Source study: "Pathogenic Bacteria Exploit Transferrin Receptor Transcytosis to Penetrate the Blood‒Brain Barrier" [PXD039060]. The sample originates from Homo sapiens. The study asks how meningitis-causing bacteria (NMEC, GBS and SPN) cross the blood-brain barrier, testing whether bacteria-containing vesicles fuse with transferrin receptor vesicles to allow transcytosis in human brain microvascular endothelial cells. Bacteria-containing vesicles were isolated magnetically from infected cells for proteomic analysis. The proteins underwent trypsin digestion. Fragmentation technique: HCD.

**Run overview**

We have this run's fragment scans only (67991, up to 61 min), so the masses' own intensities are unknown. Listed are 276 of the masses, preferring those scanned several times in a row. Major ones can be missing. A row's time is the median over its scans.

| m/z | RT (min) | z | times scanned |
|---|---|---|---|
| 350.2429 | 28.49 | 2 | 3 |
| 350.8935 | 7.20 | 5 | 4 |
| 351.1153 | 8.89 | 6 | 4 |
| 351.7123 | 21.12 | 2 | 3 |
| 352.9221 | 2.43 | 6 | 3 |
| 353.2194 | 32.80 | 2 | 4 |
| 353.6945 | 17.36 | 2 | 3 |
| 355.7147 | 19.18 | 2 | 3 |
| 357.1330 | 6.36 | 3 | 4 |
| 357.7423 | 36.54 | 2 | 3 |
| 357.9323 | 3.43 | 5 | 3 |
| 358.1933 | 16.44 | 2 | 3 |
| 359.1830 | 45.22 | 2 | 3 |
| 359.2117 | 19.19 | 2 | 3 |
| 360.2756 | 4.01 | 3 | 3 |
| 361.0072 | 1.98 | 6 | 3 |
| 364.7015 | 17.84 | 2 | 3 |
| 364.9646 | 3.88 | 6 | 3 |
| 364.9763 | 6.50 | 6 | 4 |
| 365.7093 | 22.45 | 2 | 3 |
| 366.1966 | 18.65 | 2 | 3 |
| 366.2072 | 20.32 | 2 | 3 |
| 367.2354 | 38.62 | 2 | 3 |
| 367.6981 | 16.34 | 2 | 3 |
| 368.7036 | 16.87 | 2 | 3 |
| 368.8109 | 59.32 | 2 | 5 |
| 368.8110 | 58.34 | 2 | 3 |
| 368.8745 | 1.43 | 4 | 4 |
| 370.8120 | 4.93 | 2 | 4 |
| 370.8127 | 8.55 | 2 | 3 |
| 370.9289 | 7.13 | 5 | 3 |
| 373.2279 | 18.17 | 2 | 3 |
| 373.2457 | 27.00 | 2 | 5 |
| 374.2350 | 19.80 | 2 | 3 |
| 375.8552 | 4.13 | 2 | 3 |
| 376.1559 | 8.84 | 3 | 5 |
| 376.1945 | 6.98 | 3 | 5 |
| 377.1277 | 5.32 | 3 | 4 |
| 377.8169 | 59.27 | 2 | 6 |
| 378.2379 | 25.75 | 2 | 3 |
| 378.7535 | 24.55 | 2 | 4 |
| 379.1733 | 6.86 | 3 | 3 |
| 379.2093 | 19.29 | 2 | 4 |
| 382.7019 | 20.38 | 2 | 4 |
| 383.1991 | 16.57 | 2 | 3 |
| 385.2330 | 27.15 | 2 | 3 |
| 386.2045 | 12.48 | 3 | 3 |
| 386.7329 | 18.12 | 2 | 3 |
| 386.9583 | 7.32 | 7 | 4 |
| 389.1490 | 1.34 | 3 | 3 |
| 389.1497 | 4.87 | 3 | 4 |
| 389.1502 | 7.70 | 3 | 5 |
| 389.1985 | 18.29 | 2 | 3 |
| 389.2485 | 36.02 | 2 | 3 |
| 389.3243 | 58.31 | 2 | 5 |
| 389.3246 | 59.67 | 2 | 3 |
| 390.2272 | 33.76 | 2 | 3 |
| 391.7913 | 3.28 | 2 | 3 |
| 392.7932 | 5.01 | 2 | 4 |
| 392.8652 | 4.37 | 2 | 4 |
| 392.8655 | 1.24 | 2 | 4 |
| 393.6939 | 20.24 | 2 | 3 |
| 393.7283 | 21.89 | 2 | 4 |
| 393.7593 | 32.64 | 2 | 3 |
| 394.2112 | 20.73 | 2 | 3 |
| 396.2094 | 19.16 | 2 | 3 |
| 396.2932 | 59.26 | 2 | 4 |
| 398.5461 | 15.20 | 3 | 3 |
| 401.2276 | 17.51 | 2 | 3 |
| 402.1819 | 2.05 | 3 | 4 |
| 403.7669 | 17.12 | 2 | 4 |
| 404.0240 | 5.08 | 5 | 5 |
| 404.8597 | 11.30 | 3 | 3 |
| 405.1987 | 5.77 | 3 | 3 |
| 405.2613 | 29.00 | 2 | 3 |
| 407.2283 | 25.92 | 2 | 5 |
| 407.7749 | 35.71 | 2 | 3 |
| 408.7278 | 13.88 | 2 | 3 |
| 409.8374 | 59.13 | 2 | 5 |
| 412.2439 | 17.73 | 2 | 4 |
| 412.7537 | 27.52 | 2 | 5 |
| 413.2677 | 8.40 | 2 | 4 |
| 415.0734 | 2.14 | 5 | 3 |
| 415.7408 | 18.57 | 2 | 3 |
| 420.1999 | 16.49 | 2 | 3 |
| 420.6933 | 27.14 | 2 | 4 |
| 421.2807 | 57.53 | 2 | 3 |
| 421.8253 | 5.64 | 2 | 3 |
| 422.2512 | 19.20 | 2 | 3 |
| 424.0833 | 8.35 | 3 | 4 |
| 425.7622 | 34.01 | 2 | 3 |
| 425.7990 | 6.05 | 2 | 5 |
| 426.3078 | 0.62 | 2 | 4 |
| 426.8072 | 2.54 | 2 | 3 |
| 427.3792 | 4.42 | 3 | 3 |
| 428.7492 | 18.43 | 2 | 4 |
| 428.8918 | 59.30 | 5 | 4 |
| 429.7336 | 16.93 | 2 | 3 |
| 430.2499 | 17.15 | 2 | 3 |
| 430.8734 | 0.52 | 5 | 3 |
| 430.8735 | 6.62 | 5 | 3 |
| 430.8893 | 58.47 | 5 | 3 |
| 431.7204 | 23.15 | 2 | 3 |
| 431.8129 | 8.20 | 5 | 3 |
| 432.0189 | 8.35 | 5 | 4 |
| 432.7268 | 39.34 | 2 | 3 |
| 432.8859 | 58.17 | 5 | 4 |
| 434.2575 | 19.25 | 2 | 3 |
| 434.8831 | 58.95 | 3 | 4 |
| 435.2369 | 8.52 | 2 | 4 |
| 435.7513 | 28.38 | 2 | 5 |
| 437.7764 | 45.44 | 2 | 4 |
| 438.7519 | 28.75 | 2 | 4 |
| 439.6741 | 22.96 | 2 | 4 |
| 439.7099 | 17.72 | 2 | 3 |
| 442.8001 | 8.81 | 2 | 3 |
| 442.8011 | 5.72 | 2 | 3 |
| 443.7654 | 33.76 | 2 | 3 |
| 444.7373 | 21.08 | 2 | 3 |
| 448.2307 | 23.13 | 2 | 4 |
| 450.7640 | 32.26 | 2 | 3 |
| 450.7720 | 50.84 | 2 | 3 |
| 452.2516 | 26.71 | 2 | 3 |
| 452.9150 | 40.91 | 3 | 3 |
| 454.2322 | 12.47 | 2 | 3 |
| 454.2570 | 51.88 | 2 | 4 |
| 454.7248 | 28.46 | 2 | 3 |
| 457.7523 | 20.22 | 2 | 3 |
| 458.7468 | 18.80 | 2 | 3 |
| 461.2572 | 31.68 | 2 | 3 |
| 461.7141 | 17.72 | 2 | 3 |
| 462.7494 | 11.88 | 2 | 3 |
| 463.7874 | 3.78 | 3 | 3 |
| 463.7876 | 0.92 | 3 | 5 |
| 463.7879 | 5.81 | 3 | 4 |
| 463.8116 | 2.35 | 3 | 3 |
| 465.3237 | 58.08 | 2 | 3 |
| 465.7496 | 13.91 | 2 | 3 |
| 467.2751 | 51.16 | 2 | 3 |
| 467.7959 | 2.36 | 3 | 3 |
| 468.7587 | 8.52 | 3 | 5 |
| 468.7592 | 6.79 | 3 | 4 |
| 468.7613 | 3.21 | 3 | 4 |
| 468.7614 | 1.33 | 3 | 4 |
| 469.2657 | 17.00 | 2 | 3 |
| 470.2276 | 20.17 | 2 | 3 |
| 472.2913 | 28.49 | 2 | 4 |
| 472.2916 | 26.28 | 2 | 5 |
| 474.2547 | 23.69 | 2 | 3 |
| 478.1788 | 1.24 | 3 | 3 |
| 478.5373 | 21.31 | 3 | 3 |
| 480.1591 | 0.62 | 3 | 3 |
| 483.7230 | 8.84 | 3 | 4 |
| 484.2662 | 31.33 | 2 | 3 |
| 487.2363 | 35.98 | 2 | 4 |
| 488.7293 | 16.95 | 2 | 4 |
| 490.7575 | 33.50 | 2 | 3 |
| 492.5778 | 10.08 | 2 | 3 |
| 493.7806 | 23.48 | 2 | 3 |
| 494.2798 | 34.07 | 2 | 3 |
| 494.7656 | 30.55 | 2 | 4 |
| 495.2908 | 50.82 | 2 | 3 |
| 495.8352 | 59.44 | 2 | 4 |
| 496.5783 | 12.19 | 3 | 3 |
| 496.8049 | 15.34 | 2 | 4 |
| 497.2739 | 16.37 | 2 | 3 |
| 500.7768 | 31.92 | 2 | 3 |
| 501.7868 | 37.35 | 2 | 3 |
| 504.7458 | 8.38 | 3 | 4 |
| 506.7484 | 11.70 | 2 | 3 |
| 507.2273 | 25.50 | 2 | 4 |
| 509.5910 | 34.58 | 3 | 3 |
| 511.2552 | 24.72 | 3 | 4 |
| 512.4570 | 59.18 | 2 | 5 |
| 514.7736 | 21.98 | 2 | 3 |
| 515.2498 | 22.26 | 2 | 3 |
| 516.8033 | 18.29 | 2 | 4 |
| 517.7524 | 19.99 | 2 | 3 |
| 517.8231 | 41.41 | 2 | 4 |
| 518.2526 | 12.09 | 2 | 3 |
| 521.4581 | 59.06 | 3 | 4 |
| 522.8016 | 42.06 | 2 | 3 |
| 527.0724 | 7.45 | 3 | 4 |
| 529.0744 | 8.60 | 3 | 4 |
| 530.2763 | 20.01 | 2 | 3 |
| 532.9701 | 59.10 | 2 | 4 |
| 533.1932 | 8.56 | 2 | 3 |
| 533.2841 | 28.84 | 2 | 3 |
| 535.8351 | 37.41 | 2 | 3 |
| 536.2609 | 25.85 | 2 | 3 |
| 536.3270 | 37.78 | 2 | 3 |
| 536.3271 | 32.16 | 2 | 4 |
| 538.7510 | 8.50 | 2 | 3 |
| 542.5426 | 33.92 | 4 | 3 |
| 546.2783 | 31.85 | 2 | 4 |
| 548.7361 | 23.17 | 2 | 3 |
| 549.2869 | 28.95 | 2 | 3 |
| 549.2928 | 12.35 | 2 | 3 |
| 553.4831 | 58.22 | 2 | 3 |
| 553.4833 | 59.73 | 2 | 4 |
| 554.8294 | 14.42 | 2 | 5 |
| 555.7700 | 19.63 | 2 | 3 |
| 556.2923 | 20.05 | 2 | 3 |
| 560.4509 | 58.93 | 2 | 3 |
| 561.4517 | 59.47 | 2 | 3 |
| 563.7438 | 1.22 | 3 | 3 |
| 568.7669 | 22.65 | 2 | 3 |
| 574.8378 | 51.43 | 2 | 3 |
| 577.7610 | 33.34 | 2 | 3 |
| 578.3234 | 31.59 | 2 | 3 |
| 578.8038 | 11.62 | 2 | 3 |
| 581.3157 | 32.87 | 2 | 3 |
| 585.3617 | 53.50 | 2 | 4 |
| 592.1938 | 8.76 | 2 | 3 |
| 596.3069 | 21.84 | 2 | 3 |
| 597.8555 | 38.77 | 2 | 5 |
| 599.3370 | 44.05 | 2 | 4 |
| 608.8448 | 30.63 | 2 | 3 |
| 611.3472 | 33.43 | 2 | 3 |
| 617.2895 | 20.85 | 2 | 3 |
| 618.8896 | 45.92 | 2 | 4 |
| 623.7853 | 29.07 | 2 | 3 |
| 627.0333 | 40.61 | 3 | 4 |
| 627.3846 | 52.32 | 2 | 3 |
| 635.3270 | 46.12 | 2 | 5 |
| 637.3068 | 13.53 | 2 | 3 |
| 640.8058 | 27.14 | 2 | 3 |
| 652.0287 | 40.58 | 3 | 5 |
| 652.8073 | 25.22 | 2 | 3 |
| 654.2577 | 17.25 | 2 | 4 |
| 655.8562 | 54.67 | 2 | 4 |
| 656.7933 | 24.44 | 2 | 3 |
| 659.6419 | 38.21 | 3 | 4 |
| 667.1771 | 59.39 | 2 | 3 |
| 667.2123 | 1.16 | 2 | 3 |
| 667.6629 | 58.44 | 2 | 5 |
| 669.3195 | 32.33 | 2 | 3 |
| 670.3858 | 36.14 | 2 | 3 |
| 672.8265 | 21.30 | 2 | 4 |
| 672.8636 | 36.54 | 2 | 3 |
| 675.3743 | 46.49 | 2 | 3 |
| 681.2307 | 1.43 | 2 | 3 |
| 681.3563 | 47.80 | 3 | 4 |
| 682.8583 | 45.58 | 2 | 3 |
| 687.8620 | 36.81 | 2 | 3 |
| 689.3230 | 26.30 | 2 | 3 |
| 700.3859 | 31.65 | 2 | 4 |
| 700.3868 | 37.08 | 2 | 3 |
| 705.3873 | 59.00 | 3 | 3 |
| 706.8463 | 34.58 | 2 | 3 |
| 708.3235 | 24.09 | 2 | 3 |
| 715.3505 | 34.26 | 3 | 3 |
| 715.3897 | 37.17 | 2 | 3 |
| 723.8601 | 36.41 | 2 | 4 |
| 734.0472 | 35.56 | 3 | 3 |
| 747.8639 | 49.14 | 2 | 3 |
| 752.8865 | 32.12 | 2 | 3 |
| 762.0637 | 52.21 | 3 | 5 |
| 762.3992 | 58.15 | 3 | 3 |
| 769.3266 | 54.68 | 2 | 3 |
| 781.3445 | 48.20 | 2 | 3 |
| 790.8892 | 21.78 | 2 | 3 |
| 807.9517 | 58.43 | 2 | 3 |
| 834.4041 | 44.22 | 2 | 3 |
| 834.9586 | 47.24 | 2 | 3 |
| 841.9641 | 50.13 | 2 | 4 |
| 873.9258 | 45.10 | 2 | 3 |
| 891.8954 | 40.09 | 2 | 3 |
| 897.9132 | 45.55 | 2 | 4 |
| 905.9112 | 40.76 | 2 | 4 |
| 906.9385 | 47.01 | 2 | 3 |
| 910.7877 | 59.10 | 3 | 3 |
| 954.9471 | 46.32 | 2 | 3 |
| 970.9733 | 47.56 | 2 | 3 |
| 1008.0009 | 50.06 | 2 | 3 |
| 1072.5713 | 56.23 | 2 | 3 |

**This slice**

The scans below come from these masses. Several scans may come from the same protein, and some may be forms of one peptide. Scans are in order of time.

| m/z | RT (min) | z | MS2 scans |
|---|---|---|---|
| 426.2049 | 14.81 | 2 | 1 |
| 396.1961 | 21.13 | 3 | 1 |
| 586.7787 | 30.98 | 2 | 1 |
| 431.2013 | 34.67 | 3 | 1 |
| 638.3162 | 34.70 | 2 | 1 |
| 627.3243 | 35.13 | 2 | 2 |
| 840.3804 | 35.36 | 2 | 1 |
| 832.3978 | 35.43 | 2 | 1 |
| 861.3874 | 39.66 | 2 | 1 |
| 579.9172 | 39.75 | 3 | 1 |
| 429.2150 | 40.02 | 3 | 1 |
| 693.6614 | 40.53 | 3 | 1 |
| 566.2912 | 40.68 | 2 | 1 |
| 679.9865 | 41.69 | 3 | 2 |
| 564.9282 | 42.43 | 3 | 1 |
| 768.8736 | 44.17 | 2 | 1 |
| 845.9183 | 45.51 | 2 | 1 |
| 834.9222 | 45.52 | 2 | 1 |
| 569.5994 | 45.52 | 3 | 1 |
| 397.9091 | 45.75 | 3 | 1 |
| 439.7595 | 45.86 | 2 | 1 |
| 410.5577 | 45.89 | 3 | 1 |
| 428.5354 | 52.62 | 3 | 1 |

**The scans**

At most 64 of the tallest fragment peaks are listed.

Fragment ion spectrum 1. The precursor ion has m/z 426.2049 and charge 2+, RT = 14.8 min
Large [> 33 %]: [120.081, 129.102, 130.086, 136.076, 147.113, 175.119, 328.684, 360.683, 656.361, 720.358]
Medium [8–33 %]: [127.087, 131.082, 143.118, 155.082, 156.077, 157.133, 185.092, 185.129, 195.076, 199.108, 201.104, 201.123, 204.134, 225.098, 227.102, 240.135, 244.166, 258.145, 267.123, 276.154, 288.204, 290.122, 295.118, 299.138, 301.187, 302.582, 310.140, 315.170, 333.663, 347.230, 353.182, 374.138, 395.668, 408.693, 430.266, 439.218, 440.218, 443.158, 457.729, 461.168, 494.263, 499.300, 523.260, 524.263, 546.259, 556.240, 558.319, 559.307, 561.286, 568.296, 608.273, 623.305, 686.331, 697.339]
Fragment annotation: 360.683 (y6++); 656.361 (y6-CH4SO); 720.358 (y6); 129.102 (y1-H2O); 147.113 (y1); 130.086 (y1-NH3); 328.684 (y6-CH4SO++); 623.305 (y5); 374.138 (internal-PEM[Oxidation]); 461.168 (internal-PEM[Oxidation]S); 559.307 (y5-CH4SO); 494.263 (y4); 430.266 (y4-CH4SO); 347.230 (y3); 201.104 (a2)
Putative peptide: MPEM[Oxidation]SIK
Confidence in the match: 99%
From: Neuroblast differentiation-associated protein AHNAK (AHNAK, Q09666)

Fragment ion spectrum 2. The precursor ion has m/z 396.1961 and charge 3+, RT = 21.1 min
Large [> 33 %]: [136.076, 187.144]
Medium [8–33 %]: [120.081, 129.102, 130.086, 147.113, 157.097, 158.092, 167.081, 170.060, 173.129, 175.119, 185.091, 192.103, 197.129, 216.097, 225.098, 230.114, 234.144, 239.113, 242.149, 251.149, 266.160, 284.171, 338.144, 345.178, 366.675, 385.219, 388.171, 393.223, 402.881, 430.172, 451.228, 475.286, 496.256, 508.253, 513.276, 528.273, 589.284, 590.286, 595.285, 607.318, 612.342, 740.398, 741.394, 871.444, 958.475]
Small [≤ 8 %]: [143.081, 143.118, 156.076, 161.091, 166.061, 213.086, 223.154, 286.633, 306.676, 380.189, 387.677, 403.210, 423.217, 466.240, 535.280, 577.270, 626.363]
Fragment annotation: 129.102 (y1-H2O); 147.113 (y1); 130.086 (y1-NH3); 284.171 (y2); 958.475 (y8); 266.160 (y2-H2O); 385.219 (y3); 740.398 (y6); 496.256 (y4-NH3); 513.276 (y4); 871.444 (y7); 528.273 (y9++); 626.363 (y5)
Putative peptide: MPSMNIQTHK
Confidence in the match: 90%
From: Neuroblast differentiation-associated protein AHNAK (AHNAK, Q09666)

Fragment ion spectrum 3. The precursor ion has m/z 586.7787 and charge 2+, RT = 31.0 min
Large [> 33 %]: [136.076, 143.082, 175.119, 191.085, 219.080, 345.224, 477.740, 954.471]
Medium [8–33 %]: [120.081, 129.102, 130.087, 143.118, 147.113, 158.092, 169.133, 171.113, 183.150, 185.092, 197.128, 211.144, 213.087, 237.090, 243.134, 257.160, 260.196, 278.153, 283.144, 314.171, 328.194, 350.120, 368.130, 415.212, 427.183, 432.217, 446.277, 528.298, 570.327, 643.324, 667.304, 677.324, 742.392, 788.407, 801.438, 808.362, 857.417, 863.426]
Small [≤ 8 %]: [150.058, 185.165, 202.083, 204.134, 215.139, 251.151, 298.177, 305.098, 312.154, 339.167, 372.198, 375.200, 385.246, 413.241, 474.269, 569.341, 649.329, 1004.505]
Fragment annotation: 219.080 (b2); 191.085 (a2); 477.740 (y8++); 954.471 (y8); 857.417 (y7); 742.392 (y6); 147.113 (y1); 677.324 (internal-PDVDLH); 129.102 (y1-H2O); 415.212 (y3); 528.298 (y4); 643.324 (y5); 278.153 (y2); 427.183 (internal-PDVD); 130.087 (y1-NH3); 312.154 (internal-PDV)
Putative peptide: SMPDVDLHMK
Confidence in the match: 99%
From: Neuroblast differentiation-associated protein AHNAK (AHNAK, Q09666)

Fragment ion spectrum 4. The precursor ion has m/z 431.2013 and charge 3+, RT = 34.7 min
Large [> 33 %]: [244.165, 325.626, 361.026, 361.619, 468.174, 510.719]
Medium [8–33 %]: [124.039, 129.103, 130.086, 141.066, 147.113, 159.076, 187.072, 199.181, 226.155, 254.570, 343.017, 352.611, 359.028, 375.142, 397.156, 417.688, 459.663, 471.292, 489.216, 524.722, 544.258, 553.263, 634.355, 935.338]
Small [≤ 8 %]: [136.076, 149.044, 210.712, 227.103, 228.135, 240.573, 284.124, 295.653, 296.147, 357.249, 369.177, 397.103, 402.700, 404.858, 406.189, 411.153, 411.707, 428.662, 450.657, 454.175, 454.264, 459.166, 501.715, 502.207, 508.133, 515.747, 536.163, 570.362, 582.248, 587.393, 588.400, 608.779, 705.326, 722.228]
Fragment annotation: 244.165 (y2); 553.263 (y10++); 159.076 (a2); 544.258 (y10-H2O++); 129.103 (y1-H2O); 147.113 (y1); 226.155 (y2-H2O); 935.338 (b9); 187.072 (b2); 130.086 (y1-NH3); 471.292 (y4); 369.177 (y10+++); 357.249 (y3); 570.362 (y5); 722.228 (b7); 508.133 (b5); 454.264 (y4-NH3); 284.124 (internal-EGP); 608.779 (y11-H2O++); 515.747 (y9-H2O++)
Putative peptide: GEGPEVDVNLPK and a calcium ion in place of two protons (+37.947 Da), position not fixed by the fragments
Confidence in the match: 90%
From: Neuroblast differentiation-associated protein AHNAK (AHNAK, Q09666)

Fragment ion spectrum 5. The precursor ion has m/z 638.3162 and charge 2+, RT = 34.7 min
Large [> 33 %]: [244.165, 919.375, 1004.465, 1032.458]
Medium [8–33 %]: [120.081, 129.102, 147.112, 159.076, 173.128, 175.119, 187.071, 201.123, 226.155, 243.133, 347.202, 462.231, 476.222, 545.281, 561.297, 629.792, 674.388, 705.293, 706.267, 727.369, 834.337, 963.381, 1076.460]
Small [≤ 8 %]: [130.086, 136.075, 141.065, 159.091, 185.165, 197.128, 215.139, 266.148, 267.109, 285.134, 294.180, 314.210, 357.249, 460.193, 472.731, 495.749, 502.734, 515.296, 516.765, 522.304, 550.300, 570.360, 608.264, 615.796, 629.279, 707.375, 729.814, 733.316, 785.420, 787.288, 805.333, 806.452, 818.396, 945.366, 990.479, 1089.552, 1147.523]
Relative to scan 4, the neutral mass is about 15.96 Da lighter. Recurring here: that scan's b2, y1, y2, y3 and y5. Moved by the same mass, divided by the ion's charge: scan 4's b7 to 706.267, b9 to 919.375, y10++ to 545.281.
Fragment annotation: 244.165 (y2); 1004.465 (a10); 1032.458 (b10); 919.375 (b9); 226.155 (y2-H2O); 545.281 (y10++); 129.102 (y1-H2O); 147.112 (y1); 706.267 (b7); 187.071 (b2); 159.076 (a2); 516.765 (y9++); 570.360 (y5); 130.086 (y1-NH3); 805.333 (b8); 707.375 (y6); 357.249 (y3); 1089.552 (y10)
Putative peptide: GEGPEVDVNLPK with a sodium ion in place of a proton (+21.982 Da); the site is not settled
Confidence in the match: 90%
From: Neuroblast differentiation-associated protein AHNAK (AHNAK, Q09666)

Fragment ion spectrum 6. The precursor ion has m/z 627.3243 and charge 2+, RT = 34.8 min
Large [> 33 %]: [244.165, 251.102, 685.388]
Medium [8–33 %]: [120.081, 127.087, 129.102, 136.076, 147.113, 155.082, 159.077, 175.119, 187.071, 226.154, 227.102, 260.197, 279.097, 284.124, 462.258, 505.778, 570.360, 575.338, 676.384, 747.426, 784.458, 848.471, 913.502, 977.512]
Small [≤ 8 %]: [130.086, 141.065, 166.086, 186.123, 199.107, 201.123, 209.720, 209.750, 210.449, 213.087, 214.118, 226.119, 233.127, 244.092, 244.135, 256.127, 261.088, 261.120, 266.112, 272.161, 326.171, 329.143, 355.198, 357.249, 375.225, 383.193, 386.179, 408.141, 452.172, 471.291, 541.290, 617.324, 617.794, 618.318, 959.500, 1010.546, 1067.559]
Relative to scan 5, this peptide measures about 21.98 Da lighter. The peaks in common include that scan's b2, y1, y2, y3 and y5. Moved by the same mass, divided by the ion's charge: that scan's y6 to 685.388, y9++ to 505.778, y10 to 1067.559.
Fragment annotation: 244.165 (y2); 685.388 (y6); 784.458 (y7); 129.102 (y1-H2O); 505.778 (y9++); 284.124 (internal-EGP); 913.502 (y8); 147.113 (y1); 187.071 (b2); 159.077 (a2); 570.360 (y5); 226.154 (y2-H2O); 618.318 (precursor-H2O++); 130.086 (y1-NH3); 1067.559 (y10); 357.249 (y3); 329.143 (internal-DVN); 471.291 (y4); 244.092 (b3); 383.193 (internal-GPEV); 1010.546 (y9); 326.171 (internal-PEV); 266.112 (internal-EGP-H2O); 452.172 (b5-H2O)
Putative peptide: GEGPEVDVNLPK
Confidence in the match: 99%
From: Neuroblast differentiation-associated protein AHNAK (AHNAK, Q09666)
Likely interfering peptide: DYETATLSDIK, 2+, precursor 628.31. Ions: 260.197 (y2); 279.097 (b2); 375.225 (y3); 408.141 (b3); 462.258 (y4); 575.338 (y5); 676.384 (y6); 747.426 (y7); 848.471 (y8); 977.512 (y9)

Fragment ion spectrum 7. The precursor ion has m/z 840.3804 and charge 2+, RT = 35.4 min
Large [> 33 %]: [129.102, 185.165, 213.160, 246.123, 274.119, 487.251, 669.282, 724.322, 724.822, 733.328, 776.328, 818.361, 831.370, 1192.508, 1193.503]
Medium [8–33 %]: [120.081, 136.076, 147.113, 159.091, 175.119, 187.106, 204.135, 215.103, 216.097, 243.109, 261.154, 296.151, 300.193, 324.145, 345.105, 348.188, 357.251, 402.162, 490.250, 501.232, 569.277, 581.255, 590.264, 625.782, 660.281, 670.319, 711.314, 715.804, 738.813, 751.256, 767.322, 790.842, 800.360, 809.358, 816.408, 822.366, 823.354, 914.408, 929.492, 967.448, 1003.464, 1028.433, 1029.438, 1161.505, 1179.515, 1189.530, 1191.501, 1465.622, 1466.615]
Fragment annotation: 831.370 (precursor-H2O++); 733.328 (y14++); 487.251 (y5); 1193.503 (b11); 724.822 (y14-H2O++ iso1); 724.322 (y14-H2O++); 129.102 (y1-H2O); 590.264 (y11++); 204.135 (y2); 1179.515 (y11); 147.113 (y1); 501.232 (b5); 625.782 (y12++); 1161.505 (y11-H2O); 790.842 (y15++); 402.162 (internal-DTNA); 581.255 (b6-NH3); 816.408 (y8); 215.103 (b2); 187.106 (a2); 751.256 (b7); 929.492 (y9)
Putative peptide: VDTNAPDLSLEGPEGK with a calcium ion in place of two protons (+37.947 Da); the site is not settled
Confidence in the match: 90%
From: Neuroblast differentiation-associated protein AHNAK (AHNAK, Q09666)

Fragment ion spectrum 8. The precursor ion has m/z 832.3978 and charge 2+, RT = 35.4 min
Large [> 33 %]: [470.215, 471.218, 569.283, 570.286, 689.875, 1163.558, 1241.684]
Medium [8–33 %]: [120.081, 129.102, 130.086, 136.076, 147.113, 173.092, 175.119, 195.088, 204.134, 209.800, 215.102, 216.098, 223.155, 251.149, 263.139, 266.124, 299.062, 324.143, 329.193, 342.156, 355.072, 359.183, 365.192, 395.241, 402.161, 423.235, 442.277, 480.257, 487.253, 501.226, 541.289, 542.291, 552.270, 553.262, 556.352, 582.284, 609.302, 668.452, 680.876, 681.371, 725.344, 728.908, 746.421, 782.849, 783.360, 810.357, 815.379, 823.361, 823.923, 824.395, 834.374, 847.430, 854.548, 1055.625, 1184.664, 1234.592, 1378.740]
Fragment annotation: 470.215 (y5-NH3); 1163.558 (y11); 129.102 (y1-H2O); 725.344 (y14++); 147.113 (y1); 487.253 (y5); 204.134 (y2); 1234.592 (y12); 215.102 (b2); 501.226 (b5); 402.161 (internal-DTNA); 582.284 (y11++); 130.086 (y1-NH3); 782.849 (y15++)
Putative peptide: VDTNAPDLSLEGPEGK plus a sodium ion in place of a proton (+21.982 Da), site not determined
Confidence in the match: 40%
Also possible: something unlisted (60%)
From: Neuroblast differentiation-associated protein AHNAK (AHNAK, Q09666), if the peptide is right

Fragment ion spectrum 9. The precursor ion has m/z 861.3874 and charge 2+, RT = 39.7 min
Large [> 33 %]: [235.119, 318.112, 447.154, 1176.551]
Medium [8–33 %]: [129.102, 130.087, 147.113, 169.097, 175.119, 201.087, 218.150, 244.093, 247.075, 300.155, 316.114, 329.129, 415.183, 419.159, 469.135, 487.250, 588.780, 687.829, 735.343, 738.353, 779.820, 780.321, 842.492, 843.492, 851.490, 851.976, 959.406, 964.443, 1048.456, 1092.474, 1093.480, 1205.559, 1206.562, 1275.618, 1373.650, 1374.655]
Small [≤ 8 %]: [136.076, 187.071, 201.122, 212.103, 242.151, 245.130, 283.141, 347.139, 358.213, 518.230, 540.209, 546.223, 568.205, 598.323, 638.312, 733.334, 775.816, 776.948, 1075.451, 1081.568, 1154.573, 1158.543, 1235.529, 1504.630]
Fragment annotation: 1176.551 (y11); 447.154 (b4); 318.112 (b3); 247.075 (b2); 316.114 (internal-DAE); 218.150 (y2); 129.102 (y1-H2O); 147.113 (y1); 487.250 (y5); 588.780 (y11++); 419.159 (a4); 415.183 (internal-DAEV); 300.155 (internal-AEV); 738.353 (y14++); 1275.618 (y12); 130.087 (y1-NH3); 1504.630 (b14); 638.312 (y12++); 518.230 (a5); 546.223 (b5); 1158.543 (y11-H2O); 1235.529 (b11); 201.122 (y2-NH3)
Putative peptide: MDAEVPDVNIEGPDAK + a sodium ion in place of a proton (+21.982 Da) (site open)
Confidence in the match: 40%
Also possible: something unlisted (60%)
From: Neuroblast differentiation-associated protein AHNAK (AHNAK, Q09666), if the peptide is right

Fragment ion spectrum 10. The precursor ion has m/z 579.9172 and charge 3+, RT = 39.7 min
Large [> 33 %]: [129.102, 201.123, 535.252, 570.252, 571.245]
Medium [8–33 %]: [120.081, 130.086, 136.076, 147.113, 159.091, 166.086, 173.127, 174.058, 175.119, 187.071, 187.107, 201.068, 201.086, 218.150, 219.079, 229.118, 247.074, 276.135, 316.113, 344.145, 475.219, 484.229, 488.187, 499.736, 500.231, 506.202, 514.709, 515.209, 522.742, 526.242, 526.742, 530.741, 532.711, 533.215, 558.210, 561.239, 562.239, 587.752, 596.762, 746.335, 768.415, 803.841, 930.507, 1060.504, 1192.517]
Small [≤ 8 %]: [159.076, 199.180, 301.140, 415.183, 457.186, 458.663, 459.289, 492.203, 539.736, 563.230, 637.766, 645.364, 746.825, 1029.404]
Fragment annotation: 201.123 (y2-NH3); 129.102 (y1-H2O); 596.762 (y11++); 147.113 (y1); 218.150 (y2); 247.074 (b2); 746.335 (y14++); 316.113 (internal-DAE); 130.086 (y1-NH3); 587.752 (y11-H2O++); 219.079 (a2); 1192.517 (y11); 803.841 (y15++); 415.183 (internal-DAEV)
Putative peptide: MDAEVPDVNIEGPDAK, carrying a calcium ion in place of two protons (+37.947 Da) at an undetermined site
Confidence in the match: 40%
Also possible: something unlisted (60%)
From: Neuroblast differentiation-associated protein AHNAK (AHNAK, Q09666), if the peptide is right

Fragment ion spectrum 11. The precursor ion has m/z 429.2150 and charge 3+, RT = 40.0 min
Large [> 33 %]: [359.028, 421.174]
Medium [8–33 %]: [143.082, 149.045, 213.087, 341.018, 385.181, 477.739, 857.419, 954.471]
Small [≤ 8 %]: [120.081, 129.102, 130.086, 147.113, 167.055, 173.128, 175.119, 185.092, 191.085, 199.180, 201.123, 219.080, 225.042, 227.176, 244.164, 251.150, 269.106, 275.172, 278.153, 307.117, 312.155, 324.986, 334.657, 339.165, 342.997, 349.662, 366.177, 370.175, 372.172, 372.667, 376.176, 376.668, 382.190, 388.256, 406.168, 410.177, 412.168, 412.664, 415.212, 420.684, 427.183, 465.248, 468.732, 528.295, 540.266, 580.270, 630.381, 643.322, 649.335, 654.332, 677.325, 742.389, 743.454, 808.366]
Compared with scan 3, the neutral mass is about 113.08 Da heavier. Shared peaks include scan 3's y1, y2, y3, y4, y6, y7, y8 and y8++.
Fragment annotation: 477.739 (y8++); 954.471 (y8); 857.419 (y7); 415.212 (y3); 742.389 (y6); 528.295 (y4); 147.113 (y1); 173.128 (a2); 201.123 (b2); 278.153 (y2); 129.102 (y1-H2O); 130.086 (y1-NH3); 468.732 (y8-H2O++)
Putative peptide: ISMPDVDLHMK
Confidence in the match: 99%
From: Neuroblast differentiation-associated protein AHNAK (AHNAK, Q09666)

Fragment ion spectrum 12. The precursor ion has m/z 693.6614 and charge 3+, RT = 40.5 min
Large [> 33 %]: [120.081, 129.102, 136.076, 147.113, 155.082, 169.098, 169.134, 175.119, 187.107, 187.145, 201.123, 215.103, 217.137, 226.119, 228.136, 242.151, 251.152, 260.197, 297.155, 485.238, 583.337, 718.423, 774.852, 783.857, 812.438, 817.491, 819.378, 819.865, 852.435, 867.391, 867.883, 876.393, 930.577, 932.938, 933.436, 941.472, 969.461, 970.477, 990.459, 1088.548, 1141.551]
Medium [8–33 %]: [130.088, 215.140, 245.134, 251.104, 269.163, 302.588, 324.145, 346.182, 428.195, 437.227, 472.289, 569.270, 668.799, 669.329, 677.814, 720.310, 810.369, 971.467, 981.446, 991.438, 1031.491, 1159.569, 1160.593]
Fragment annotation: 876.393 (y15++); 783.857 (y13++); 215.103 (b2); 583.337 (y4); 933.436 (y16++ iso1); 867.883 (y15-NH3++); 852.435 (y7); 990.459 (y17++); 147.113 (y1); 129.102 (y1-H2O); 187.107 (a2); 260.197 (y2); 932.938 (y16++); 867.391 (y15-H2O++); 819.378 (y14++); 774.852 (y13-H2O++); 677.814 (y11++); 130.088 (y1-NH3); 981.446 (y17-H2O++); 810.369 (y14-H2O++); 437.227 (internal-WHL)
Putative peptide: VDINAPDVEVHGPDWHLK and a calcium ion in place of two protons (+37.947 Da), position not fixed by the fragments
Confidence in the match: 90%
From: Neuroblast differentiation-associated protein AHNAK (AHNAK, Q09666)

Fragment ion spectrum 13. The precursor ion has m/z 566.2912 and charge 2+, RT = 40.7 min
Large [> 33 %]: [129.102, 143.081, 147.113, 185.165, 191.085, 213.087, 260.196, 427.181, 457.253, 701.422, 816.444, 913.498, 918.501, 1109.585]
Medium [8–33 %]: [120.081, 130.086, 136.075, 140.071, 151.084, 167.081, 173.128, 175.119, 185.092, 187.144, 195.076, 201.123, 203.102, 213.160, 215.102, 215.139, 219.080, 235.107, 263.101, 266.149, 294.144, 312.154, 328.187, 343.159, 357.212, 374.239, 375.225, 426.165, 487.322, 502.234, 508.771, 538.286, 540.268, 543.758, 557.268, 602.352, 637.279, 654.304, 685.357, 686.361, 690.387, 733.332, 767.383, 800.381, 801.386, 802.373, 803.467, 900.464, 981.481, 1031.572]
Fragment annotation: 457.253 (y8++); 191.085 (a2); 816.444 (y7); 913.498 (y8); 260.196 (y2); 147.113 (y1); 701.422 (y6); 427.181 (internal-PDVD); 129.102 (y1-H2O); 602.352 (y5); 130.086 (y1-NH3); 487.322 (y4); 312.154 (internal-PDV); 374.239 (y3); 328.187 (internal-VDL); 219.080 (b2); 540.268 (internal-PDVDL); 343.159 (internal-DLN); 357.212 (y3-NH3)
Putative peptide: SMPDVDLNLK
Confidence in the match: 99%
From: Neuroblast differentiation-associated protein AHNAK (AHNAK, Q09666)

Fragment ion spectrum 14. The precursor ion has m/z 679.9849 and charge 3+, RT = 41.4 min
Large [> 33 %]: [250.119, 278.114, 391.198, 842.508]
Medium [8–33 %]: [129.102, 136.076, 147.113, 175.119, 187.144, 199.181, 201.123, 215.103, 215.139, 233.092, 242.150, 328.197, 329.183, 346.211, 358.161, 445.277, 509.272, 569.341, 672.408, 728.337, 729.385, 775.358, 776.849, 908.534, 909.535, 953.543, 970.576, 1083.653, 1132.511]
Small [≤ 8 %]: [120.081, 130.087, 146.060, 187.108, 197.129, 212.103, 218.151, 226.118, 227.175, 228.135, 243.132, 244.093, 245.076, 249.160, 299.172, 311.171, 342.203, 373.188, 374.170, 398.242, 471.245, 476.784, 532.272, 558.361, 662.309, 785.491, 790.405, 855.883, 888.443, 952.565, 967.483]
Fragment annotation: 129.102 (y1-H2O); 215.103 (b2); 776.849 (y13++); 147.113 (y1); 855.883 (y15++); 187.108 (a2); 130.087 (y1-NH3)
Putative peptide: VDISAPDVDVHGPDWHLK, carrying a calcium ion in place of two protons (+37.947 Da) at an undetermined site
Confidence in the match: 40%
Also possible: something unlisted (60%)
From: Neuroblast differentiation-associated protein AHNAK (AHNAK, Q09666), if the peptide is right

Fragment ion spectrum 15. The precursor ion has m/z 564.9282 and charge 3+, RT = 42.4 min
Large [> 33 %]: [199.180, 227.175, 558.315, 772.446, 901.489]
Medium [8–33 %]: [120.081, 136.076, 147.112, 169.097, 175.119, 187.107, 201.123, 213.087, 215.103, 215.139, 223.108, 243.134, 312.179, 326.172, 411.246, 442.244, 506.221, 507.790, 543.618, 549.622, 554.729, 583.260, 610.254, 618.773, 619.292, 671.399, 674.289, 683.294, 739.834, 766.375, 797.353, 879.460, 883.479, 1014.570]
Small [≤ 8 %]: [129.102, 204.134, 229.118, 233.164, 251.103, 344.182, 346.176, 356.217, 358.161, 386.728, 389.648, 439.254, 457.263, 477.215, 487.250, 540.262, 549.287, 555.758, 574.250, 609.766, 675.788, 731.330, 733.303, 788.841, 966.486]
Fragment annotation: 739.834 (y14++); 797.353 (y15++); 618.773 (y12++); 583.260 (y11++); 674.289 (y13-H2O++); 683.294 (y13++); 187.107 (a2); 215.103 (b2); 610.254 (y12-NH3++); 147.112 (y1); 609.766 (y12-H2O++); 487.250 (y5); 129.102 (y1-H2O); 204.134 (y2); 574.250 (y11-H2O++); 788.841 (y15-NH3++); 731.330 (y14-NH3++); 477.215 (y9++)
Putative peptide: VDIEAPDVSLEGPEGK and a calcium ion in place of two protons (+37.947 Da), position not fixed by the fragments
Confidence in the match: 90%
From: Neuroblast differentiation-associated protein AHNAK (AHNAK, Q09666)

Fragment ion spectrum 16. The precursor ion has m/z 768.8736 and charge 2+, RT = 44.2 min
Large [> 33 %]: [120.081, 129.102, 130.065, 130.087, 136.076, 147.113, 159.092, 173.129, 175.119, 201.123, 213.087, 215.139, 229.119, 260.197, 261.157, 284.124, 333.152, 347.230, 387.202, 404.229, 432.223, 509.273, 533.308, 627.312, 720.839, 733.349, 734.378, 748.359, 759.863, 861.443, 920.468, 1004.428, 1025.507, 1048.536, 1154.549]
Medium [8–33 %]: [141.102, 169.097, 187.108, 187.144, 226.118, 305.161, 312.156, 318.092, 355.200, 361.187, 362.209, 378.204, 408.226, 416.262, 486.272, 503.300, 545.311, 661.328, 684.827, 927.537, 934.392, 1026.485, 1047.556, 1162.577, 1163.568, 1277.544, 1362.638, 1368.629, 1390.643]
Fragment annotation: 147.113 (y1); 733.349 (y13++); 129.102 (y1-H2O); 159.092 (immonium W); 1004.428 (b10); 533.308 (y4); 284.124 (b3); 130.087 (y1-NH3); 260.197 (y2); 1025.507 (y9); 1154.549 (y10); 759.863 (precursor-H2O++); 627.312 (y11++); 347.230 (y3); 387.202 (internal-WSL); 141.102 (a2); 1277.544 (b12); 1368.629 (y12); 169.097 (b2); 312.156 (internal-PDV); 684.827 (y12++)
Putative peptide: APDVEGQGLDWSLK with a sodium ion in place of a proton (+21.982 Da); the site is not settled
Confidence in the match: 90%
From: Neuroblast differentiation-associated protein AHNAK (AHNAK, Q09666)

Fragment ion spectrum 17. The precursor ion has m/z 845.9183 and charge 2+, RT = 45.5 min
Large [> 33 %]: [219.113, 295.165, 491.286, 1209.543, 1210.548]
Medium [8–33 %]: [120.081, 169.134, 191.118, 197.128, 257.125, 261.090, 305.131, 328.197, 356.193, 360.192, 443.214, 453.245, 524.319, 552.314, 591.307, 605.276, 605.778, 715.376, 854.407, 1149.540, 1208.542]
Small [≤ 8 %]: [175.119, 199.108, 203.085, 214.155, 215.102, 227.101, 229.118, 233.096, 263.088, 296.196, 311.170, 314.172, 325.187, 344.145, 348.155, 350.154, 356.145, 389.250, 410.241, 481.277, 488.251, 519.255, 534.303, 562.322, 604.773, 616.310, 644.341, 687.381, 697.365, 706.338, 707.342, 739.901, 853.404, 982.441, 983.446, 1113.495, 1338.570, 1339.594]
Fragment annotation: no assignments
Putative peptide: no reliable match

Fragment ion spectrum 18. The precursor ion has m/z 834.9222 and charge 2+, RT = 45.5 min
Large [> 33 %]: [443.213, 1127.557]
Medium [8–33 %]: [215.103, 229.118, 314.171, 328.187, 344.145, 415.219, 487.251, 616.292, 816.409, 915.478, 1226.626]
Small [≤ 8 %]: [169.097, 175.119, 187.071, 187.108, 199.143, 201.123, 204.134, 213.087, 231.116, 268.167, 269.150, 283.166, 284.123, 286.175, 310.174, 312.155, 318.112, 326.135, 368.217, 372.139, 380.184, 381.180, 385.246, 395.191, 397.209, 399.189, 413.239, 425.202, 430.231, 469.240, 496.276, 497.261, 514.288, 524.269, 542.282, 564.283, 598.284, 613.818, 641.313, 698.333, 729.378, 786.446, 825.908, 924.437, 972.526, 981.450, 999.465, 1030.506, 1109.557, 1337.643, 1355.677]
Fragment annotation: 1127.557 (y11); 443.213 (b4); 229.118 (internal-VE); 344.145 (internal-DVE); 487.251 (y5); 314.171 (b3); 215.103 (b2); 415.219 (a4); 1226.626 (y12); 816.409 (y8); 915.478 (y9); 616.292 (y6); 328.187 (internal-VEV); 542.282 (b5); 564.283 (y11++); 514.288 (a5); 425.202 (b4-H2O); 187.108 (a2); 1109.557 (y11-H2O); 201.123 (internal-SL); 430.231 (y4); 729.378 (y7); 312.155 (internal-VPD); 1355.677 (y13); 286.175 (a3); 1030.506 (y10); 641.313 (internal-PDVSLE); 397.209 (internal-LEGP); 310.174 (internal-VEV-H2O); 213.087 (internal-PD); 204.134 (y2); 598.284 (y6-H2O); 469.240 (y5-H2O); 284.123 (internal-EGP); 326.135 (internal-DVE-H2O); 613.818 (y12++); 825.908 (precursor-H2O++); 524.269 (b5-H2O); 187.071 (internal-EG); 399.189 (internal-PDVS)
Putative peptide: VDVEVPDVSLEGPEGK
Confidence in the match: 99%
From: Neuroblast differentiation-associated protein AHNAK (AHNAK, Q09666)

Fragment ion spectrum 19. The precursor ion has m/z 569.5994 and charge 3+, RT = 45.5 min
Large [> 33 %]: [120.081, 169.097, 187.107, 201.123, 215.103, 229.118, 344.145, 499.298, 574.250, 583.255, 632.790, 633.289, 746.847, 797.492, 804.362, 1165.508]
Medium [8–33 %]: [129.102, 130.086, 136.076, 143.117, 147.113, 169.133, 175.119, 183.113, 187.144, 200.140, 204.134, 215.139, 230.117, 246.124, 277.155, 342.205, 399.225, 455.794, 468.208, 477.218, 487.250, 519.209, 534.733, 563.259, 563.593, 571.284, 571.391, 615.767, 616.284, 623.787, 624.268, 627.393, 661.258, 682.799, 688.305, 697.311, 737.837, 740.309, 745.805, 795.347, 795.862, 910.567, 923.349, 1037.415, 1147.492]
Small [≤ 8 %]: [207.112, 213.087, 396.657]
Compared with scan 18, the neutral mass is about 37.95 Da heavier. Shared peaks include that scan's b2, y2 and y5. Moved by the same mass, divided by the ion's charge: scan 18's y11 to 1165.508, y11++ to 583.255, y12++ to 632.790.
Fragment annotation: 583.255 (y11++); 215.103 (b2); 229.118 (internal-VE); 187.107 (a2); 201.123 (internal-SL); 746.847 (y14++); 344.145 (internal-DVE); 574.250 (y11-H2O++); 633.289 (y12++ iso1); 804.362 (y15++); 632.790 (y12++); 1165.508 (y11); 697.311 (y13++); 129.102 (y1-H2O); 688.305 (y13-H2O++); 487.250 (y5); 1147.492 (y11-H2O); 563.593 (precursor-H2O+++); 795.347 (y15-H2O++); 204.134 (y2); 737.837 (y14-H2O++); 623.787 (y12-H2O++); 147.113 (y1); 183.113 (internal-SL-H2O); 534.733 (y10++); 130.086 (y1-NH3)
Putative peptide: VDVEVPDVSLEGPEGK plus a calcium ion in place of two protons (+37.947 Da), site not determined
Confidence in the match: 90%
From: Neuroblast differentiation-associated protein AHNAK (AHNAK, Q09666)

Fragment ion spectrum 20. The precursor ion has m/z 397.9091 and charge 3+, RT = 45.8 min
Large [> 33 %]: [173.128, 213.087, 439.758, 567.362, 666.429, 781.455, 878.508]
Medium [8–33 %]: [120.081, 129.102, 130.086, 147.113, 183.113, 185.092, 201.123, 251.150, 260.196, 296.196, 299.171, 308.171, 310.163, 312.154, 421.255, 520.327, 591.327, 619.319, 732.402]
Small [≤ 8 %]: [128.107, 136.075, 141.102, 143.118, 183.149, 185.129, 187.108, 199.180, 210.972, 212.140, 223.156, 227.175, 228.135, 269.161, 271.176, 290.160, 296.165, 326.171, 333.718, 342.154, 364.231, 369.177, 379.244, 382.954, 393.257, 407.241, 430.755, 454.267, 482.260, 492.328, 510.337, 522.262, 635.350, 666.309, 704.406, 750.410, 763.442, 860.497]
Fragment annotation: 173.128 (a2); 439.758 (y8++); 213.087 (internal-PD); 781.455 (y7); 567.362 (y5); 666.429 (y6); 878.508 (y8); 201.123 (b2); 619.319 (internal-PDVGLH); 308.171 (internal-GLH); 185.092 (internal-PD-CO); 251.150 (internal-LH); 147.113 (y1); 296.196 (b3-H2O); 260.196 (y2); 129.102 (y1-H2O); 421.255 (internal-GLHL); 312.154 (internal-PDV); 130.086 (y1-NH3); 183.113 (b2-H2O); 223.156 (internal-LH-CO); 430.755 (y8-H2O++); 407.241 (internal-VGLH); 333.718 (y6++); 482.260 (internal-PDVGL); 510.337 (y4); 379.244 (y3-H2O); 326.171 (internal-IPD); 860.497 (y8-H2O); 369.177 (internal-PDVG); 364.231 (internal-LHL); 763.442 (y7-H2O); 492.328 (y4-H2O)
Putative peptide: ISIPDVGLHLK
Confidence in the match: 99%
From: Neuroblast differentiation-associated protein AHNAK (AHNAK, Q09666)

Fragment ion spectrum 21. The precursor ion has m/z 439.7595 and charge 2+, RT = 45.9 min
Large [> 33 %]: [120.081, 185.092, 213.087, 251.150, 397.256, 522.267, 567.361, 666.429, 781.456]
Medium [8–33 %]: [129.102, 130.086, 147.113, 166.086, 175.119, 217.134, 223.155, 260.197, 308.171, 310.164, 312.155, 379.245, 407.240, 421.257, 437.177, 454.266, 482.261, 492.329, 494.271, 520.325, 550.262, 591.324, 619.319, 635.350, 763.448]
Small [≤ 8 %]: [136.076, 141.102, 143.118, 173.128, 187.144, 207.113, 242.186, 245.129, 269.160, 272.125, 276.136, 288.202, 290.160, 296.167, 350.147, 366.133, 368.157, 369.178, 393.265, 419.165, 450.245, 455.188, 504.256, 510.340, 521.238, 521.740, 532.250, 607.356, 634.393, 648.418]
Compared with scan 20, the neutral mass is about 313.20 Da lighter. The peaks in common include that scan's y1, y2, y4, y5, y6 and y7.
Fragment annotation: 213.087 (b2); 781.456 (y7); 666.429 (y6); 185.092 (a2); 567.361 (y5); 397.256 (y3); 251.150 (internal-LH); 308.171 (internal-GLH); 147.113 (y1); 129.102 (y1-H2O); 421.257 (internal-GLHL); 619.319 (b6); 130.086 (y1-NH3); 310.164 (b6++); 407.240 (internal-VGLH); 260.197 (y2); 379.245 (y3-H2O); 454.266 (a5); 591.324 (a6); 482.261 (b5); 492.329 (y4-H2O); 223.155 (internal-LH-CO); 312.155 (b3); 763.448 (y7-H2O); 510.340 (y4); 369.178 (b4); 272.125 (internal-DVG); 242.186 (y2-H2O)
Putative peptide: PDVGLHLK
Confidence in the match: 99%
From: Neuroblast differentiation-associated protein AHNAK (AHNAK, Q09666)

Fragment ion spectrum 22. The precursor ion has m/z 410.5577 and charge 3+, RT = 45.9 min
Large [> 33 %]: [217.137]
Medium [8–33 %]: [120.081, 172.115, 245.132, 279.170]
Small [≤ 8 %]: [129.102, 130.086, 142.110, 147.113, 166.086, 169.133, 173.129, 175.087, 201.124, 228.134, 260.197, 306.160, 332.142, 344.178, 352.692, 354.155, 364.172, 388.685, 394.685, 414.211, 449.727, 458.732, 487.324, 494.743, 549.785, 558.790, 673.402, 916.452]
Fragment annotation: 458.732 (y8++); 173.129 (a2); 449.727 (y8-H2O++); 558.790 (y10++); 147.113 (y1); 130.086 (y1-NH3); 129.102 (y1-H2O); 260.197 (y2); 916.452 (y8); 549.785 (y10-H2O++); 201.124 (b2)
Putative peptide: ISIPDVGLHLK and a calcium ion in place of two protons (+37.947 Da), position not fixed by the fragments
Confidence in the match: 40%
Also possible: something unlisted (60%)
From: Neuroblast differentiation-associated protein AHNAK (AHNAK, Q09666), if the peptide is right

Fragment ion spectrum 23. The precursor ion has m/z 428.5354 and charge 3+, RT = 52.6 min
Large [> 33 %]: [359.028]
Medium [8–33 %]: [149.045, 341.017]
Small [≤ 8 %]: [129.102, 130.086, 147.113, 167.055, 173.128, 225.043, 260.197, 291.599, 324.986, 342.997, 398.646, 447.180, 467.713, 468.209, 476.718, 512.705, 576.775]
Fragment annotation: 476.718 (y8++); 129.102 (y1-H2O); 260.197 (y2); 467.713 (y8-H2O++); 147.113 (y1); 576.775 (y10++); 130.086 (y1-NH3); 468.209 (y8-NH3++)
Putative peptide: MSLPDVDLDLK, carrying a calcium ion in place of two protons (+37.947 Da) at an undetermined site
Confidence in the match: 40%
Also possible: something unlisted (60%)
From: Neuroblast differentiation-associated protein AHNAK (AHNAK, Q09666), if the peptide is right

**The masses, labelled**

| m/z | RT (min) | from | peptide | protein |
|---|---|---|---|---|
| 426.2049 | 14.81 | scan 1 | MPEM[Oxidation]SIK | AHNAK |
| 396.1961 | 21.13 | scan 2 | MPSMNIQTHK | AHNAK |
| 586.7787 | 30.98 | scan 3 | SMPDVDLHMK | AHNAK |
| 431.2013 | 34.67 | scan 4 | GEGPEVDVNLPK + a calcium ion in place of two protons (+37.947 Da) (site open) | AHNAK |
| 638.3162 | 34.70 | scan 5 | GEGPEVDVNLPK plus a sodium ion in place of a proton (+21.982 Da), site not determined | AHNAK |
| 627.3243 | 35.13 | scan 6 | GEGPEVDVNLPK | AHNAK |
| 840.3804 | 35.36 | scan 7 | VDTNAPDLSLEGPEGK with a calcium ion in place of two protons (+37.947 Da); the site is not settled | AHNAK |
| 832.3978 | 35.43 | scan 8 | VDTNAPDLSLEGPEGK with a sodium ion in place of a proton (+21.982 Da) (unlocalised) (only a guess) | AHNAK, if the peptide is right |
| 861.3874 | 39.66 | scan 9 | MDAEVPDVNIEGPDAK + a sodium ion in place of a proton (+21.982 Da) (site open) (only a guess) | AHNAK, if the peptide is right |
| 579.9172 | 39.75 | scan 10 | MDAEVPDVNIEGPDAK plus a calcium ion in place of two protons (+37.947 Da), site not determined (only a guess) | AHNAK, if the peptide is right |
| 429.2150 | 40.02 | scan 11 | ISMPDVDLHMK | AHNAK |
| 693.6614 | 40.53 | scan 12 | VDINAPDVEVHGPDWHLK + a calcium ion in place of two protons (+37.947 Da) (site open) | AHNAK |
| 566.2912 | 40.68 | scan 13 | SMPDVDLNLK | AHNAK |
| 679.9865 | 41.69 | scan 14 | VDISAPDVDVHGPDWHLK plus a calcium ion in place of two protons (+37.947 Da), site not determined (only a guess) | AHNAK, if the peptide is right |
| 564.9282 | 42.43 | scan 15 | VDIEAPDVSLEGPEGK with a calcium ion in place of two protons (+37.947 Da) (unlocalised) | AHNAK |
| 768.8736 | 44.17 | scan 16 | APDVEGQGLDWSLK + a sodium ion in place of a proton (+21.982 Da) (site open) | AHNAK |
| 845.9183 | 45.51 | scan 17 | unknown | - |
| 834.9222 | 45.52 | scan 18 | VDVEVPDVSLEGPEGK | AHNAK |
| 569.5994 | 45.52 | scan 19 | VDVEVPDVSLEGPEGK + a calcium ion in place of two protons (+37.947 Da) (site open) | AHNAK |
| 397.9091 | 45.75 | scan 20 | ISIPDVGLHLK | AHNAK |
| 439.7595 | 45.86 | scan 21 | PDVGLHLK | AHNAK |
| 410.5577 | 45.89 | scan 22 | ISIPDVGLHLK, carrying a calcium ion in place of two protons (+37.947 Da) at an undetermined site (only a guess) | AHNAK, if the peptide is right |
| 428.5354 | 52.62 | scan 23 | MSLPDVDLDLK plus a calcium ion in place of two protons (+37.947 Da), site not determined (only a guess) | AHNAK, if the peptide is right |

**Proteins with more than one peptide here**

- Scans 1, 2, 3, 4, 5, 6, 7, 11, 12, 13, 15, 16, 18, 19, 20 and 21: 13 peptides of Neuroblast differentiation-associated protein AHNAK (AHNAK, Q09666). These scans cover residues 946-956, 1034-1049, 1112-1125, 1141-1152, 1162-1177, 1290-1305, 1324-1333, 1441-1447, 1451-1461, 1492-1509 and 1569-1578 of its 5890 residues. Scans 8, 9, 10, 14, 22 and 23 may belong here too.